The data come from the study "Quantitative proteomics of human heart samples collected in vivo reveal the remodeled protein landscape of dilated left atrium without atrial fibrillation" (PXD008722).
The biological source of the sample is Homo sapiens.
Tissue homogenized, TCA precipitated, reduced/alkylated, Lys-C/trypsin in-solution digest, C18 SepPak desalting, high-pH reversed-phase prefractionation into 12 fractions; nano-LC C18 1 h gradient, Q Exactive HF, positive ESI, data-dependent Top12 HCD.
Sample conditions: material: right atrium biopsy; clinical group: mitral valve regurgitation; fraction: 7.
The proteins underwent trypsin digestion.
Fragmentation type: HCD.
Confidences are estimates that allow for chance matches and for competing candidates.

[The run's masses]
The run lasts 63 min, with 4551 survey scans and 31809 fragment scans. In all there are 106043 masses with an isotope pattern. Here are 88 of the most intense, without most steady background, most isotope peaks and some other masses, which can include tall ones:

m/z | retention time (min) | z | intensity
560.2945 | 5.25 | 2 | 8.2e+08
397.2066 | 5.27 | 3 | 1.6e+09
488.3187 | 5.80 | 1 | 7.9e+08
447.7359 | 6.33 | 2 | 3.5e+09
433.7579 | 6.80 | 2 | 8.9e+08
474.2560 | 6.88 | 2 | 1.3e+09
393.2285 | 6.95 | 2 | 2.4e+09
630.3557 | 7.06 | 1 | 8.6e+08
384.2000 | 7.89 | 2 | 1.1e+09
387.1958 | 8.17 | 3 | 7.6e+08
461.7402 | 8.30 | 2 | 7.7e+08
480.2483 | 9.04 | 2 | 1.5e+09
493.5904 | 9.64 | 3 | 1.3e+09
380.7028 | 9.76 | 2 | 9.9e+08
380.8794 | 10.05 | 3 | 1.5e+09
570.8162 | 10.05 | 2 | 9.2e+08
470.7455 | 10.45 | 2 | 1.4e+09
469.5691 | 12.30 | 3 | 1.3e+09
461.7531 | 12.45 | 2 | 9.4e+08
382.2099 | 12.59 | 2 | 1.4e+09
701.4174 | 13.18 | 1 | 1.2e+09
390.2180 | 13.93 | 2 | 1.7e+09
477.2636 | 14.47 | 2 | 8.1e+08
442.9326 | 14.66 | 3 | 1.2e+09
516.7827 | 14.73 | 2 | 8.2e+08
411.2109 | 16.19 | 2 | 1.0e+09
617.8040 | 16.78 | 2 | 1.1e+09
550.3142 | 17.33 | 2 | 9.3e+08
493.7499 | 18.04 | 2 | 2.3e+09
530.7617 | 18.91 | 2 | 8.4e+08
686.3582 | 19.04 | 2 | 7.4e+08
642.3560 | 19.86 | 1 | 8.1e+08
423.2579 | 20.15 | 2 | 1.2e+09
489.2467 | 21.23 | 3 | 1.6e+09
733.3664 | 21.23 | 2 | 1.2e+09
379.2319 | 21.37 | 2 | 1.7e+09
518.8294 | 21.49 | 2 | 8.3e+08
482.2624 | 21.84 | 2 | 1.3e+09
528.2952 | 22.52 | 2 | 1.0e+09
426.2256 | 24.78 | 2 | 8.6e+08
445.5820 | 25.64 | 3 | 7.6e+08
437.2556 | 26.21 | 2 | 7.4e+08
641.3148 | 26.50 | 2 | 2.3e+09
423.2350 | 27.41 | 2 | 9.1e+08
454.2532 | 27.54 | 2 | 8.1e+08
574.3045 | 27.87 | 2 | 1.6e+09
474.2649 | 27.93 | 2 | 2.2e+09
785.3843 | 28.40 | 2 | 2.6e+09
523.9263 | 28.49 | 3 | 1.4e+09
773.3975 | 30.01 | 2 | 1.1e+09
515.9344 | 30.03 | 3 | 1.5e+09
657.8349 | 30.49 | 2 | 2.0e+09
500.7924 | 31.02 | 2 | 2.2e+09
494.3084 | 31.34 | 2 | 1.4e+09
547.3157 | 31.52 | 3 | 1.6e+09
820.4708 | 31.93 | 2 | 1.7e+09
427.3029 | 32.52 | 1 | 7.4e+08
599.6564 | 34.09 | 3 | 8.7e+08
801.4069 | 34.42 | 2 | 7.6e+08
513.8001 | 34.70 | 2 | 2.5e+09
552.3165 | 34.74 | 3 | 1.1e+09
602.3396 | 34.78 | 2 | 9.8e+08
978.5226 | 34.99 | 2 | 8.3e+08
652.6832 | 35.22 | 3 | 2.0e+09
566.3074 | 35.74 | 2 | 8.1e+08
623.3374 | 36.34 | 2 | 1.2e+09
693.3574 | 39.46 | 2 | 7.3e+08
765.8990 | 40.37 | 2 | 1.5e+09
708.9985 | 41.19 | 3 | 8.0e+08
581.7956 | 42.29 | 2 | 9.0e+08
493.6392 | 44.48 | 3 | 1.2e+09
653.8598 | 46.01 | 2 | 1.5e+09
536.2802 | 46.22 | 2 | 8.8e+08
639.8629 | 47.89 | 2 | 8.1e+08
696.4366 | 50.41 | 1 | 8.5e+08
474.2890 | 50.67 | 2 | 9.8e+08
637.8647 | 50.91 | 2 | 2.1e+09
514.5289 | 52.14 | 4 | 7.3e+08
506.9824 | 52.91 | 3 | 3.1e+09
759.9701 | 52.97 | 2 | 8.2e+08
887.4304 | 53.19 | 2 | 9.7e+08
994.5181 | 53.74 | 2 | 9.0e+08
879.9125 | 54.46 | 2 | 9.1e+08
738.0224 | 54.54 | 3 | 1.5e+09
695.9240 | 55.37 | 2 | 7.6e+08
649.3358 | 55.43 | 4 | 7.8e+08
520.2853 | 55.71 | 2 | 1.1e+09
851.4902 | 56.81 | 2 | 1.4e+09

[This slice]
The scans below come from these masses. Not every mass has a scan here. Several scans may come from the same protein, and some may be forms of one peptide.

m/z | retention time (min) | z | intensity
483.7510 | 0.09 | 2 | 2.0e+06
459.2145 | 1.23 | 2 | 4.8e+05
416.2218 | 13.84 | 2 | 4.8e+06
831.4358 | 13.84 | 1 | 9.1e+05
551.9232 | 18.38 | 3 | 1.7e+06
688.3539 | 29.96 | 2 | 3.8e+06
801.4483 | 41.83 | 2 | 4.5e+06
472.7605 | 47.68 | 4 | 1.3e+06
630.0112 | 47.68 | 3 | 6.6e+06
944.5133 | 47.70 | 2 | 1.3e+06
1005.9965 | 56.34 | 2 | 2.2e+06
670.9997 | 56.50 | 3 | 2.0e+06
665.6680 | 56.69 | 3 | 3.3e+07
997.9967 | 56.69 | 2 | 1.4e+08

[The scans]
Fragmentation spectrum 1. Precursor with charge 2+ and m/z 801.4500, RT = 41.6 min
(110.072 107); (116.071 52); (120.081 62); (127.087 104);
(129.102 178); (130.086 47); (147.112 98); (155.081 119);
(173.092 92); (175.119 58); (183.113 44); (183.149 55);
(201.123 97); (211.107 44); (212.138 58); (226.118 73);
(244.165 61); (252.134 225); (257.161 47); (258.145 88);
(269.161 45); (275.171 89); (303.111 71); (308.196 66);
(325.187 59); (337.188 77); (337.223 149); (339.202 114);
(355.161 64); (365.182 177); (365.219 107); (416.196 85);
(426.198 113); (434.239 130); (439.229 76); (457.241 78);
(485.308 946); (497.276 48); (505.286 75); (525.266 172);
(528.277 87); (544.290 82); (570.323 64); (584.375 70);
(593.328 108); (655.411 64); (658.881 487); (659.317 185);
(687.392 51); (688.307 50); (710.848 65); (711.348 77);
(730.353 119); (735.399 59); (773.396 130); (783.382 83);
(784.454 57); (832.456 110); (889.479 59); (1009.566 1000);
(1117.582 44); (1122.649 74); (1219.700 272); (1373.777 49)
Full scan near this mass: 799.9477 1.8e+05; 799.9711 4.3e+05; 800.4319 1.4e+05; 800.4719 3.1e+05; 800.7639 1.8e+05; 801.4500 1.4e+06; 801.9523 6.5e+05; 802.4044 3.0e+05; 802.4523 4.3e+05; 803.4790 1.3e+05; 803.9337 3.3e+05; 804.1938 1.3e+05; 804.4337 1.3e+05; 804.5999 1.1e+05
ID: EVGPPLPQEAVPLQK
Match confidence: near certain, 99%
From: Extracellular matrix protein 1 (ECM1, Q16610)
Peak assignments: y9 (1009.566), y4 (485.308), y12 2+ (658.881), y11 (1219.700), internal-GPP (252.134), y1-H2O (129.102), b4-H2O (365.182), internal-PQEAV (525.266), internal-GP (155.081), internal-LPQ (339.202), internal-PQEA (426.198), b6 (593.328), internal-GPPL (365.219), internal-GP-CO (127.087), y1 (147.112), a2 (201.123), y2 (275.171), a3 (258.145), y9 2+ (505.286), y10 (1122.649), internal-PQ (226.118), y5 (584.375), internal-PPL (308.196), internal-PQE (355.161), y6 (655.411), y7 (784.454), y13 2+ (687.392), y13 (1373.777), y2-H2O (257.161), y1-NH3 (130.086), b11 (1117.582), b2-H2O (211.107)

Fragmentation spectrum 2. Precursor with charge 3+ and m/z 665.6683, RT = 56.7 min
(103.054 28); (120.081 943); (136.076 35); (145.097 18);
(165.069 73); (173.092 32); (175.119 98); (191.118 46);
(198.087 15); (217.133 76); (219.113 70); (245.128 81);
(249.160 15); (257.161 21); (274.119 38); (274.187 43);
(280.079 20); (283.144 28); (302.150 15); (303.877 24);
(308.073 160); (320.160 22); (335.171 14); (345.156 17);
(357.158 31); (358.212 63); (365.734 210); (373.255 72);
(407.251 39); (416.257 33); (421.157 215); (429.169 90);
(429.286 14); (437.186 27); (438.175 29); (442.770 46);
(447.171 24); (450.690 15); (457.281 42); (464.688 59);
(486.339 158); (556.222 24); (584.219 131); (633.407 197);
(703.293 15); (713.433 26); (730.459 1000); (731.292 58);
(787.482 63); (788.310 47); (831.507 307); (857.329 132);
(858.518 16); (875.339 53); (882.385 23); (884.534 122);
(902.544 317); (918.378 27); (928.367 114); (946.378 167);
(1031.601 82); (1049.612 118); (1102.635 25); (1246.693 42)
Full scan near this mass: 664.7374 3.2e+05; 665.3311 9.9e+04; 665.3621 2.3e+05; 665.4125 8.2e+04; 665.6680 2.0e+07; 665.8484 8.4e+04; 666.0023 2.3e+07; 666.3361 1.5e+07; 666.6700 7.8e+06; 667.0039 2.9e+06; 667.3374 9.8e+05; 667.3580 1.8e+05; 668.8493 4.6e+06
ID: M[Oxidation]C[Carbamidomethyl]LYFGSAFATPFLVVR
Match confidence: near certain, 99%
From: Cytochrome c oxidase subunit 7C, mitochondrial (COX7C, P15954)
Peak assignments: y6 (730.459), Imm-F (120.081), y8 (902.544), y7 (831.507), b3 (421.157), y6 2+ (365.734), y5 (633.407), b8 (946.378), b2 (308.073), y4 (486.339), b7-H2O (857.329), b4 (584.219), y8-H2O (884.534), y9 (1049.612), b8-H2O (928.367), y1 (175.119), y9-H2O (1031.601), internal-PF (245.128), internal-PF-CO (217.133), y3 (373.255), internal-AF (219.113), internal-PFL (358.212), b5 (731.292), b7 (875.339), b6 (788.310), internal-AF-CO (191.118), y8-H2O 2+ (442.770), y2 (274.187), internal-PFLV (457.281), y12-H2O (1246.693), y7-H2O 2+ (407.251), internal-C[Carbamidomethyl]L (274.119), Imm-Y (136.076), y7 2+ (416.257), internal-AT (173.092), b3-CH4SO (357.158), a8 (918.378), internal-C[Carbamidomethyl]LY (437.186), y6-NH3 (713.433), y10-H2O (1102.635), a4 (556.222), b8-CH4SO (882.385), internal-FAT (320.160), y2-NH3 (257.161), a2 (280.079), internal-AT-CO (145.097), a5 (703.293), internal-FAT-H2O (302.150)

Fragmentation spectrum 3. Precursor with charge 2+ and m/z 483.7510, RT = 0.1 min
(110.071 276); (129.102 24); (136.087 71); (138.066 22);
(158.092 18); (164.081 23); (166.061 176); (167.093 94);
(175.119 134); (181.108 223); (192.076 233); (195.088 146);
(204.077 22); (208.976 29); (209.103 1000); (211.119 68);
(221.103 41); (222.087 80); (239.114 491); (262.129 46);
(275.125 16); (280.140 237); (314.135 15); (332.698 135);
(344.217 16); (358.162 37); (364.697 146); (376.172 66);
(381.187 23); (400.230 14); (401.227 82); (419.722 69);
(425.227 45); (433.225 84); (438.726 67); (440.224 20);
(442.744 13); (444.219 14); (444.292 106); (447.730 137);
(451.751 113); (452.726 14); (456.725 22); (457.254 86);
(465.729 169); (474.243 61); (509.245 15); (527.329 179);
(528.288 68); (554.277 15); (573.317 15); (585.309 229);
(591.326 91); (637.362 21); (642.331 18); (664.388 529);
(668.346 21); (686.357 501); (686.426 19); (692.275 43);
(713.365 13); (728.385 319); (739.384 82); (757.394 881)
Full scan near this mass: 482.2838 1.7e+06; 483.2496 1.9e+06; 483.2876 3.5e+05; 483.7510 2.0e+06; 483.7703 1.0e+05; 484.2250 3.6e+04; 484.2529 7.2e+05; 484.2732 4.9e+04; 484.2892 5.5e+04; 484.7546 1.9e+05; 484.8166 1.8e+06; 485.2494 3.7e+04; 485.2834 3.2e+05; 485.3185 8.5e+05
ID: THHM[Oxidation]GVIR
Match confidence: very likely, 95%
From: Iron-sulfur cluster assembly factor IBA57, mitochondrial (IBA57, Q5T440)
Peak assignments: y6-CH4SO (664.388), b2 (239.114), y6 (728.385), Imm-H (110.071), y5-CH4SO (527.329), y6 2+ (364.697), y6-CH4SO 2+ (332.698), y1 (175.119), p-CH4SO 2+ (451.751), y4 (444.292), y5 (591.326), y7 2+ (433.225), y7-CH4SO 2+ (401.227), a2 (211.119), b3 (376.172), b2-H2O (221.103), b3-H2O (358.162), y1-NH3 (158.092)

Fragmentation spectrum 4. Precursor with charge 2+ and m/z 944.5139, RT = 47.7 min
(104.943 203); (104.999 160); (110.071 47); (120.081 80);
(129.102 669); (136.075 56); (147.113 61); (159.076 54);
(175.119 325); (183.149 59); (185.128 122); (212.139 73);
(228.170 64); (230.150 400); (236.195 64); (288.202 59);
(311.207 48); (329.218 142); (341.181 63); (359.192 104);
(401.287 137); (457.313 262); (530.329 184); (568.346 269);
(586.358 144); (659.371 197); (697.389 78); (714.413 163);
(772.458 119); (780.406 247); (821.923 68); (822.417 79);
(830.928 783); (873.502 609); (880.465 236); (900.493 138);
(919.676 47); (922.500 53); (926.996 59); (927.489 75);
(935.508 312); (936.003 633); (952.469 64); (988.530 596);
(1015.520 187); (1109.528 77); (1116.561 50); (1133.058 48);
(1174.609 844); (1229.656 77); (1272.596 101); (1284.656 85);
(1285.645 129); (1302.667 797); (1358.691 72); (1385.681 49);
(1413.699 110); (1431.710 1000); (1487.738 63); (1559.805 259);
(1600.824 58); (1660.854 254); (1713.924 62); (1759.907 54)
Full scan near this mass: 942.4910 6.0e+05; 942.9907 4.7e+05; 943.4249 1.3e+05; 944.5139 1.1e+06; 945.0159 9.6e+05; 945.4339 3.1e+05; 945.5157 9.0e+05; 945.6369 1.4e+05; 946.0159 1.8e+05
ID: KVTKEQWDTIEELIR
Match confidence: near certain, 99%
From: 2,4-dienoyl-CoA reductase [(3E)-enoyl-CoA-producing], mitochondrial (DECR1, Q16698)
Peak assignments: y11 (1431.710), y9 (1174.609), y10 (1302.667), y13 2+ (830.928), p-NH3 2+ (936.003), y7 (873.502), y8 (988.530), internal-TK (230.150), y1 (175.119), p-H2O 2+ (935.508), b5-H2O (568.346), b4 (457.313), y12 (1559.805), y13 (1660.854), y12 2+ (780.406), y14 2+ (880.465), y5 (659.371), b8 (1015.520), y4 (530.329), b6 (714.413), b5 (586.358), b3 (329.218), b7 (900.493), y3 (401.287), y10-NH3 (1285.645), y6 (772.458), y11-H2O (1413.699), internal-TKE (359.192), y10-H2O (1284.656), y13-NH3 2+ (822.417), b6-NH3 (697.389), b10 (1229.656), internal-TK-H2O (212.139), b11 (1358.691), y13-H2O 2+ (821.923), b2 (228.170), internal-TKE-H2O (341.181), b12 (1487.738), y2 (288.202), b13 (1600.824), y14 (1759.907), b9 (1116.561), b3-H2O (311.207)

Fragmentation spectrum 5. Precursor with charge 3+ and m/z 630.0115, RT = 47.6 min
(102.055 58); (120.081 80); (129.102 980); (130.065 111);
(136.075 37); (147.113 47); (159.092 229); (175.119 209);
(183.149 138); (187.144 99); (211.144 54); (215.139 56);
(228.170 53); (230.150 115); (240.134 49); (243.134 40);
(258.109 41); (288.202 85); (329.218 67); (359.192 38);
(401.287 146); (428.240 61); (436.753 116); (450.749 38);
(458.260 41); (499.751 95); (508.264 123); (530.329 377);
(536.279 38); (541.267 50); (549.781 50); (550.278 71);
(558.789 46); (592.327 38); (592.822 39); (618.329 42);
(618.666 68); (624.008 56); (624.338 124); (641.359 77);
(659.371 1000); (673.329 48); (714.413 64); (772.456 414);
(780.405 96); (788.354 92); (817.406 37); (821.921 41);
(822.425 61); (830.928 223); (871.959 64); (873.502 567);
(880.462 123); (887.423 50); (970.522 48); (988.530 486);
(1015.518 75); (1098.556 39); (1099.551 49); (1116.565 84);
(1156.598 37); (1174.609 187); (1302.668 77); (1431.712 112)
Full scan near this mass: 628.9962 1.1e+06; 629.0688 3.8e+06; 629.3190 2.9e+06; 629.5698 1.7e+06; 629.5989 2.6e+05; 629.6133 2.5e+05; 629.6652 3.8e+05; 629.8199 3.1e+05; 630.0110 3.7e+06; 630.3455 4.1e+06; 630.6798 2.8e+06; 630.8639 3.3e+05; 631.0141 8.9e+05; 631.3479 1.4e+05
The same neutral mass as scan 4, at another charge and at about the same time. Recurring here: that scan's y7, y8, y9, y10, y11, y12 2+, y13 2+ and y14 2+.
ID: KVTKEQWDTIEELIR
Match confidence: near certain, 99%
From: 2,4-dienoyl-CoA reductase [(3E)-enoyl-CoA-producing], mitochondrial (DECR1, Q16698)
Peak assignments: y5 (659.371), y7 (873.502), y8 (988.530), y6 (772.456), y4 (530.329), Imm-W (159.092), y13 2+ (830.928), y1 (175.119), y9 (1174.609), y3 (401.287), p-NH3 3+ (624.338), y14 2+ (880.462), b8 2+ (508.264), internal-TK (230.150), y11 (1431.712), internal-TI-CO (187.144), y12 2+ (780.405), b8-NH3 2+ (499.751), y2 (288.202), b9 (1116.565), y5-H2O (641.359), y10 (1302.668), b8 (1015.518), b9-NH3 2+ (550.278), b3 (329.218), b6 (714.413), y13-H2O 2+ M+1 (822.425), Imm-E (102.055), internal-TI (215.139), p-H2O 3+ (624.008), b2-NH3 (211.144), b2 (228.170), b9-H2O 2+ (549.781), b9-H2O M+1 (1099.551), y8-H2O (970.522), b9 2+ (558.789), internal-EQ (258.109), y13-H2O 2+ (821.921), internal-VTKE (458.260), internal-IE (243.134), b9-H2O (1098.556), internal-TKE (359.192), b7 2+ (450.749), y9-H2O (1156.598)

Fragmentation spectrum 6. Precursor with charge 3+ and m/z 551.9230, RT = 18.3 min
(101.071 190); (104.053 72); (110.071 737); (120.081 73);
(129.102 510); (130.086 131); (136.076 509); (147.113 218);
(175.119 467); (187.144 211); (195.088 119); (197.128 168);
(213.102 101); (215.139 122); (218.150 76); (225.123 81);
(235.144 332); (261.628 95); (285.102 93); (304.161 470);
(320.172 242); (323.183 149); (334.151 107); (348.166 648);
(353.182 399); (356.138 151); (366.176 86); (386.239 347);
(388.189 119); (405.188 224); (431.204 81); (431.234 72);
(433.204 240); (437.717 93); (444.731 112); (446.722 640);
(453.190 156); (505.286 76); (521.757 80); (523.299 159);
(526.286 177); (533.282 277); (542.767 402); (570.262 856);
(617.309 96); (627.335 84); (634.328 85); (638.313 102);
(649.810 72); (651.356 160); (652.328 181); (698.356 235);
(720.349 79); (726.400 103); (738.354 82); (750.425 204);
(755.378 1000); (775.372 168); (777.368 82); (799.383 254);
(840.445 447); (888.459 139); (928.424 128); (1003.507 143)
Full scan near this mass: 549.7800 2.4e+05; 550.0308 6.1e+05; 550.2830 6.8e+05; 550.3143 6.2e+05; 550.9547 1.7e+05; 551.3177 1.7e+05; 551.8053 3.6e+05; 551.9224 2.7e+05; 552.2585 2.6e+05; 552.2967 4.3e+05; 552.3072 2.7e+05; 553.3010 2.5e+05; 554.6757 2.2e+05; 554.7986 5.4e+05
ID: M[Oxidation]HAPPINMESVHM[Oxidation]K
Match confidence: very likely, 85%
Competing matches: M[Oxidation]HAPPINM[Oxidation]ESVHMK, long shot, 5%
The peaks do not settle the modification site.
From: Coatomer subunit delta (ARCN1, P48444)
Peak assignments (best match): Imm-H (110.071), y1-H2O (129.102), y1 (147.113), b4 (453.190), b3 (356.138), y1-NH3 (130.086), y5 (617.309), b2 (285.102), b7 (777.368), y3 (431.204), y11 2+ (649.810), Imm-M (104.053)

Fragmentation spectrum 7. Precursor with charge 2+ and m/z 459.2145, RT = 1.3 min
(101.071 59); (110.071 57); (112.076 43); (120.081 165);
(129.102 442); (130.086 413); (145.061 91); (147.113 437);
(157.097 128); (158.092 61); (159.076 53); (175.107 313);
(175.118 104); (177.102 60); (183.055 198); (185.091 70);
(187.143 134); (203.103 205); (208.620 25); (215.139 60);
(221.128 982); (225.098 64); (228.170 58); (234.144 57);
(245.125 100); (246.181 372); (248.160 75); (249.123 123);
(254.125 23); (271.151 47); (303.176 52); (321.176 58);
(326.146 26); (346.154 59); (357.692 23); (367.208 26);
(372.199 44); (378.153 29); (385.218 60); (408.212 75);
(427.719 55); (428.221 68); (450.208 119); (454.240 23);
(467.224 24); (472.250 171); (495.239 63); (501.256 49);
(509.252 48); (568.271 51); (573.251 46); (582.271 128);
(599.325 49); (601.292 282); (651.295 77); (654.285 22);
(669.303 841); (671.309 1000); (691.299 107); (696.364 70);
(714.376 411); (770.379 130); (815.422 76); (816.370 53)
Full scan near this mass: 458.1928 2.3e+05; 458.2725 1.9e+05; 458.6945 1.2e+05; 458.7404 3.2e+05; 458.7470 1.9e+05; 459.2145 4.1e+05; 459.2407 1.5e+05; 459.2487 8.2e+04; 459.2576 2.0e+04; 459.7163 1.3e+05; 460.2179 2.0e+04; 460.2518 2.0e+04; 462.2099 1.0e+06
ID: TFSSSSSSK
Match confidence: near certain, 99%
From: Smoothelin (SMTN, P53814)
Peak assignments: a2 (221.128), y7 (669.303), y1-H2O (129.102), y1 (147.113), y1-NH3 (130.086), Imm-F (120.081), y6 (582.271), b2 (249.123), p-H2O 2+ (450.208), y7-H2O (651.295), y4 (408.212), y5 (495.239), y3 (321.176), y2 (234.144), y8 (816.370), y7-H2O 2+ (326.146)

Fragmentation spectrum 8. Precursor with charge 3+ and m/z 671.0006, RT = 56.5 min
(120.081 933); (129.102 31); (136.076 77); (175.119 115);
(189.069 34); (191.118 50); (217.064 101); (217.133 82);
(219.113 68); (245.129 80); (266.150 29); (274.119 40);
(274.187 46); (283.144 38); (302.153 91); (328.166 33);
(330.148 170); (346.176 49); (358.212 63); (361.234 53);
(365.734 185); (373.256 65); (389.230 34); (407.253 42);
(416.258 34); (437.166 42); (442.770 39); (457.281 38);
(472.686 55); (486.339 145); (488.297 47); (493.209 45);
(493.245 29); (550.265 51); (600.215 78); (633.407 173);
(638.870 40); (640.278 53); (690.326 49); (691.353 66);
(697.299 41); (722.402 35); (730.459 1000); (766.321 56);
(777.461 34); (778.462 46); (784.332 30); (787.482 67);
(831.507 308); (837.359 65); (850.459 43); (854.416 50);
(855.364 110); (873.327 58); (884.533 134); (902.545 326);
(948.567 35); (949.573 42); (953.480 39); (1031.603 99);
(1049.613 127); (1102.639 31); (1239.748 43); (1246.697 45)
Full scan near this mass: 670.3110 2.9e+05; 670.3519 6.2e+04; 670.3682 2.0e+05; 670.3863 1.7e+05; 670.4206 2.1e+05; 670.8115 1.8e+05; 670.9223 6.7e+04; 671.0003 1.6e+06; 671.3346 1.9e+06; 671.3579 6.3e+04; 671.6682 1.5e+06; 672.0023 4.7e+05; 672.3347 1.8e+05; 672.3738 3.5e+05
Against scan 2, the neutral mass is about 16.00 Da heavier. Recurring here: that scan's y4, y5, y6, y6 2+, y7, y7 2+, y8 and y9. Shifted by that mass: that scan's b4 to 600.215.
ID: M[Dioxidation]C[Carbamidomethyl]LYFGSAFATPFLVVR
Match confidence: very likely, 85%
From: Cytochrome c oxidase subunit 7C, mitochondrial (COX7C, P15954)
Peak assignments: y6 (730.459), Imm-F (120.081), y8 (902.545), y7 (831.507), y6 2+ (365.734), y5 (633.407), y4 (486.339), y8-H2O (884.533), y9 (1049.613), y1 (175.119), y9-H2O (1031.603), internal-PF-CO (217.133), internal-PF (245.129), b4 (600.215), Imm-Y (136.076), internal-AF (219.113), y3 (373.256), internal-PFL (358.212), b7-H2O (873.327), internal-AF-CO (191.118), internal-TPF (346.176), y2 (274.187), y12-H2O (1246.697), y7-H2O 2+ (407.253), y8-H2O 2+ (442.770), internal-PFLV (457.281), y7 2+ (416.258), internal-TPF-H2O (328.166), y10-H2O (1102.639)

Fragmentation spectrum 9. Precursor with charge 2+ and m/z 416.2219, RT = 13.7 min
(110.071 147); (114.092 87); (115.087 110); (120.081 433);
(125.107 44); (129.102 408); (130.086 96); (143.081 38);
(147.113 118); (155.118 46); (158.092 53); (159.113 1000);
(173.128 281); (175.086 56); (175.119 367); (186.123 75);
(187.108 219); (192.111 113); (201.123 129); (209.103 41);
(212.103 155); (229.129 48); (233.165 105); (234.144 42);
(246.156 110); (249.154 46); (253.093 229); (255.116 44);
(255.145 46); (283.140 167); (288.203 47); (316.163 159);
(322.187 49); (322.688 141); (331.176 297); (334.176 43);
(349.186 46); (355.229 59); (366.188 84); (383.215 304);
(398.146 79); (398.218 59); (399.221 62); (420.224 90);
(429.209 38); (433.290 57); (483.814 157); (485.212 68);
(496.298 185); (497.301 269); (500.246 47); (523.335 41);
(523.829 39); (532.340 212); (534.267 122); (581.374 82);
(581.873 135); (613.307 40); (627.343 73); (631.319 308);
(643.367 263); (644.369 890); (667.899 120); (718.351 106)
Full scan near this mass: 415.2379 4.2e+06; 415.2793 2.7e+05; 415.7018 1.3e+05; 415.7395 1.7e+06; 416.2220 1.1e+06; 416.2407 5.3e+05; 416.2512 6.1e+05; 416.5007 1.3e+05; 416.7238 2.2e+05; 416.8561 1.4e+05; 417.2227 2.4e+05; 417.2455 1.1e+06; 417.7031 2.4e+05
ID: LSPNAW[Oxidation]K
Match confidence: very likely, 90%
From: 2,4-dienoyl-CoA reductase [(3E)-enoyl-CoA-producing], mitochondrial (DECR1, Q16698)
Peak assignments: y1-H2O (129.102), y5 (631.319), y2-H2O (331.176), a2 (173.128), y5 2+ (316.163), b2 (201.123), y4 (534.267), y1 (147.113), y6 (718.351), y1-NH3 (130.086), y3 (420.224), y2 (349.186)

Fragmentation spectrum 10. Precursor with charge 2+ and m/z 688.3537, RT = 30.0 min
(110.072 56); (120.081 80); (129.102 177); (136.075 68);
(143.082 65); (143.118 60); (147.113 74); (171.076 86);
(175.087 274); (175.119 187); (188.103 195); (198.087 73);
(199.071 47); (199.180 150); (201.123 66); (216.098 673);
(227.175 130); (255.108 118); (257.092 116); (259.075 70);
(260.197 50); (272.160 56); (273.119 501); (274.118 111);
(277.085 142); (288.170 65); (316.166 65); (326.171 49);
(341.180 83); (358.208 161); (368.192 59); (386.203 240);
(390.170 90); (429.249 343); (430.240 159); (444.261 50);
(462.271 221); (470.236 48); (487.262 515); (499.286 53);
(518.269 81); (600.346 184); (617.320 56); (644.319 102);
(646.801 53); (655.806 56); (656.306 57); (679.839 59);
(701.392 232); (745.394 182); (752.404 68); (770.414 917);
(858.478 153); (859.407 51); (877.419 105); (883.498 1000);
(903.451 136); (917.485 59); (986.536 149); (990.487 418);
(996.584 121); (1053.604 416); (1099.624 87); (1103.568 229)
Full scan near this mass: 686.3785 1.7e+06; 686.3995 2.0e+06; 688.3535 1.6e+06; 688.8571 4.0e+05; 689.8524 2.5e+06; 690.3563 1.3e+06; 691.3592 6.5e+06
ID: M[Oxidation]ELQINIQNTR
Match confidence: very likely, 90%
From: Rho GTPase-activating protein 10 (ARHGAP10, A1A4S6)
Peak assignments: y1 (175.119), y6 (745.394), y7 (858.478), y8 (986.536), b2 (277.085), b3 (390.170), y9 (1099.624), y4 (518.269), b2-H2O (259.075), p-NH3 2+ (679.839), b3-CH4SO (326.171)

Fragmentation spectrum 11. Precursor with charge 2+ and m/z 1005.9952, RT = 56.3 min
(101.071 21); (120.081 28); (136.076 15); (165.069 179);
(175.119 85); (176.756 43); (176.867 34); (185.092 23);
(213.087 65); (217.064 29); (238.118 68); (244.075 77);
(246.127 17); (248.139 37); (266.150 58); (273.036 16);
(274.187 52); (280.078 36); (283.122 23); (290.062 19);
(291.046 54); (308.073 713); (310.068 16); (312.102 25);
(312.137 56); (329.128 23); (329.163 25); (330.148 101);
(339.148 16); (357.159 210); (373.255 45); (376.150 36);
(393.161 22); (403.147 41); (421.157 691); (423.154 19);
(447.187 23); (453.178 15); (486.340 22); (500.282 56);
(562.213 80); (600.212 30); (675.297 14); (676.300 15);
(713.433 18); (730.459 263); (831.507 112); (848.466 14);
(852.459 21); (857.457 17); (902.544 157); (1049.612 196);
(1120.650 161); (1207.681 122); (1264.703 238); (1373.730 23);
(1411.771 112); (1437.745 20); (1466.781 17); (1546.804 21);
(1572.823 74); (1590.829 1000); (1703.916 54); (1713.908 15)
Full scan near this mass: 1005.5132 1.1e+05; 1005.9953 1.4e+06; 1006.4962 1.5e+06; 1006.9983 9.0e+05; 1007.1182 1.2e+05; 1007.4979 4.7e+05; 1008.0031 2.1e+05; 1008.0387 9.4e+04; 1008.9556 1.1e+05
Same neutral mass as scan 8, at another charge and at about the same time. The peaks in common include that scan's y1, y2, y3, y4, y6, y7, y8 and y9.
ID: M[Dioxidation]C[Carbamidomethyl]LYFGSAFATPFLVVR
Match confidence: very likely, 85%
From: Cytochrome c oxidase subunit 7C, mitochondrial (COX7C, P15954)
Peak assignments: y6 (730.459), y12 (1264.703), y9 (1049.612), y10 (1120.650), y8 (902.544), y11 (1207.681), y7 (831.507), y13 (1411.771), y1 (175.119), y2 (274.187), y3 (373.255), b4 (600.212), Imm-F (120.081), y4 (486.340), y6-NH3 (713.433), Imm-Y (136.076)

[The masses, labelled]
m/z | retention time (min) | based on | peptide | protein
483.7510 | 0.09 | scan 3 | THHM[Oxidation]GVIR | IBA57
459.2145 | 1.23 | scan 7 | TFSSSSSSK | SMTN
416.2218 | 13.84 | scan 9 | LSPNAW[Oxidation]K | DECR1
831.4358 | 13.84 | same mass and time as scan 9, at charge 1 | LSPNAW[Oxidation]K | DECR1
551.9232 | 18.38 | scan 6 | M[Oxidation]HAPPINMESVHM[Oxidation]K (site uncertain) | ARCN1
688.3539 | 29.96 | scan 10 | M[Oxidation]ELQINIQNTR | ARHGAP10
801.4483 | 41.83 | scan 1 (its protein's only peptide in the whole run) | EVGPPLPQEAVPLQK | ECM1 (rests on one peptide)
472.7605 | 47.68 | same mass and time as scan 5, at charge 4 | KVTKEQWDTIEELIR | DECR1
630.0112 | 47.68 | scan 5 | KVTKEQWDTIEELIR | DECR1
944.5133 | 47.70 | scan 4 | KVTKEQWDTIEELIR | DECR1
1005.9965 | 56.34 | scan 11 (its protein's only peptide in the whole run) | M[Dioxidation]C[Carbamidomethyl]LYFGSAFATPFLVVR | COX7C (rests on one peptide)
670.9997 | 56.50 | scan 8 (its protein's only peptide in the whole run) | M[Dioxidation]C[Carbamidomethyl]LYFGSAFATPFLVVR | COX7C (rests on one peptide)
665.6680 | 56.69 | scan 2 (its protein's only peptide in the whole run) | M[Oxidation]C[Carbamidomethyl]LYFGSAFATPFLVVR | COX7C (rests on one peptide)
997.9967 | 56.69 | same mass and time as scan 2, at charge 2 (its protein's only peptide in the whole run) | M[Oxidation]C[Carbamidomethyl]LYFGSAFATPFLVVR | COX7C (rests on one peptide)

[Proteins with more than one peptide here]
- Scans 4, 5 and 9: 2 peptides of 2,4-dienoyl-CoA reductase [(3E)-enoyl-CoA-producing], mitochondrial (DECR1, Q16698). These scans cover residues 156-162 and 316-330 of its 335 residues.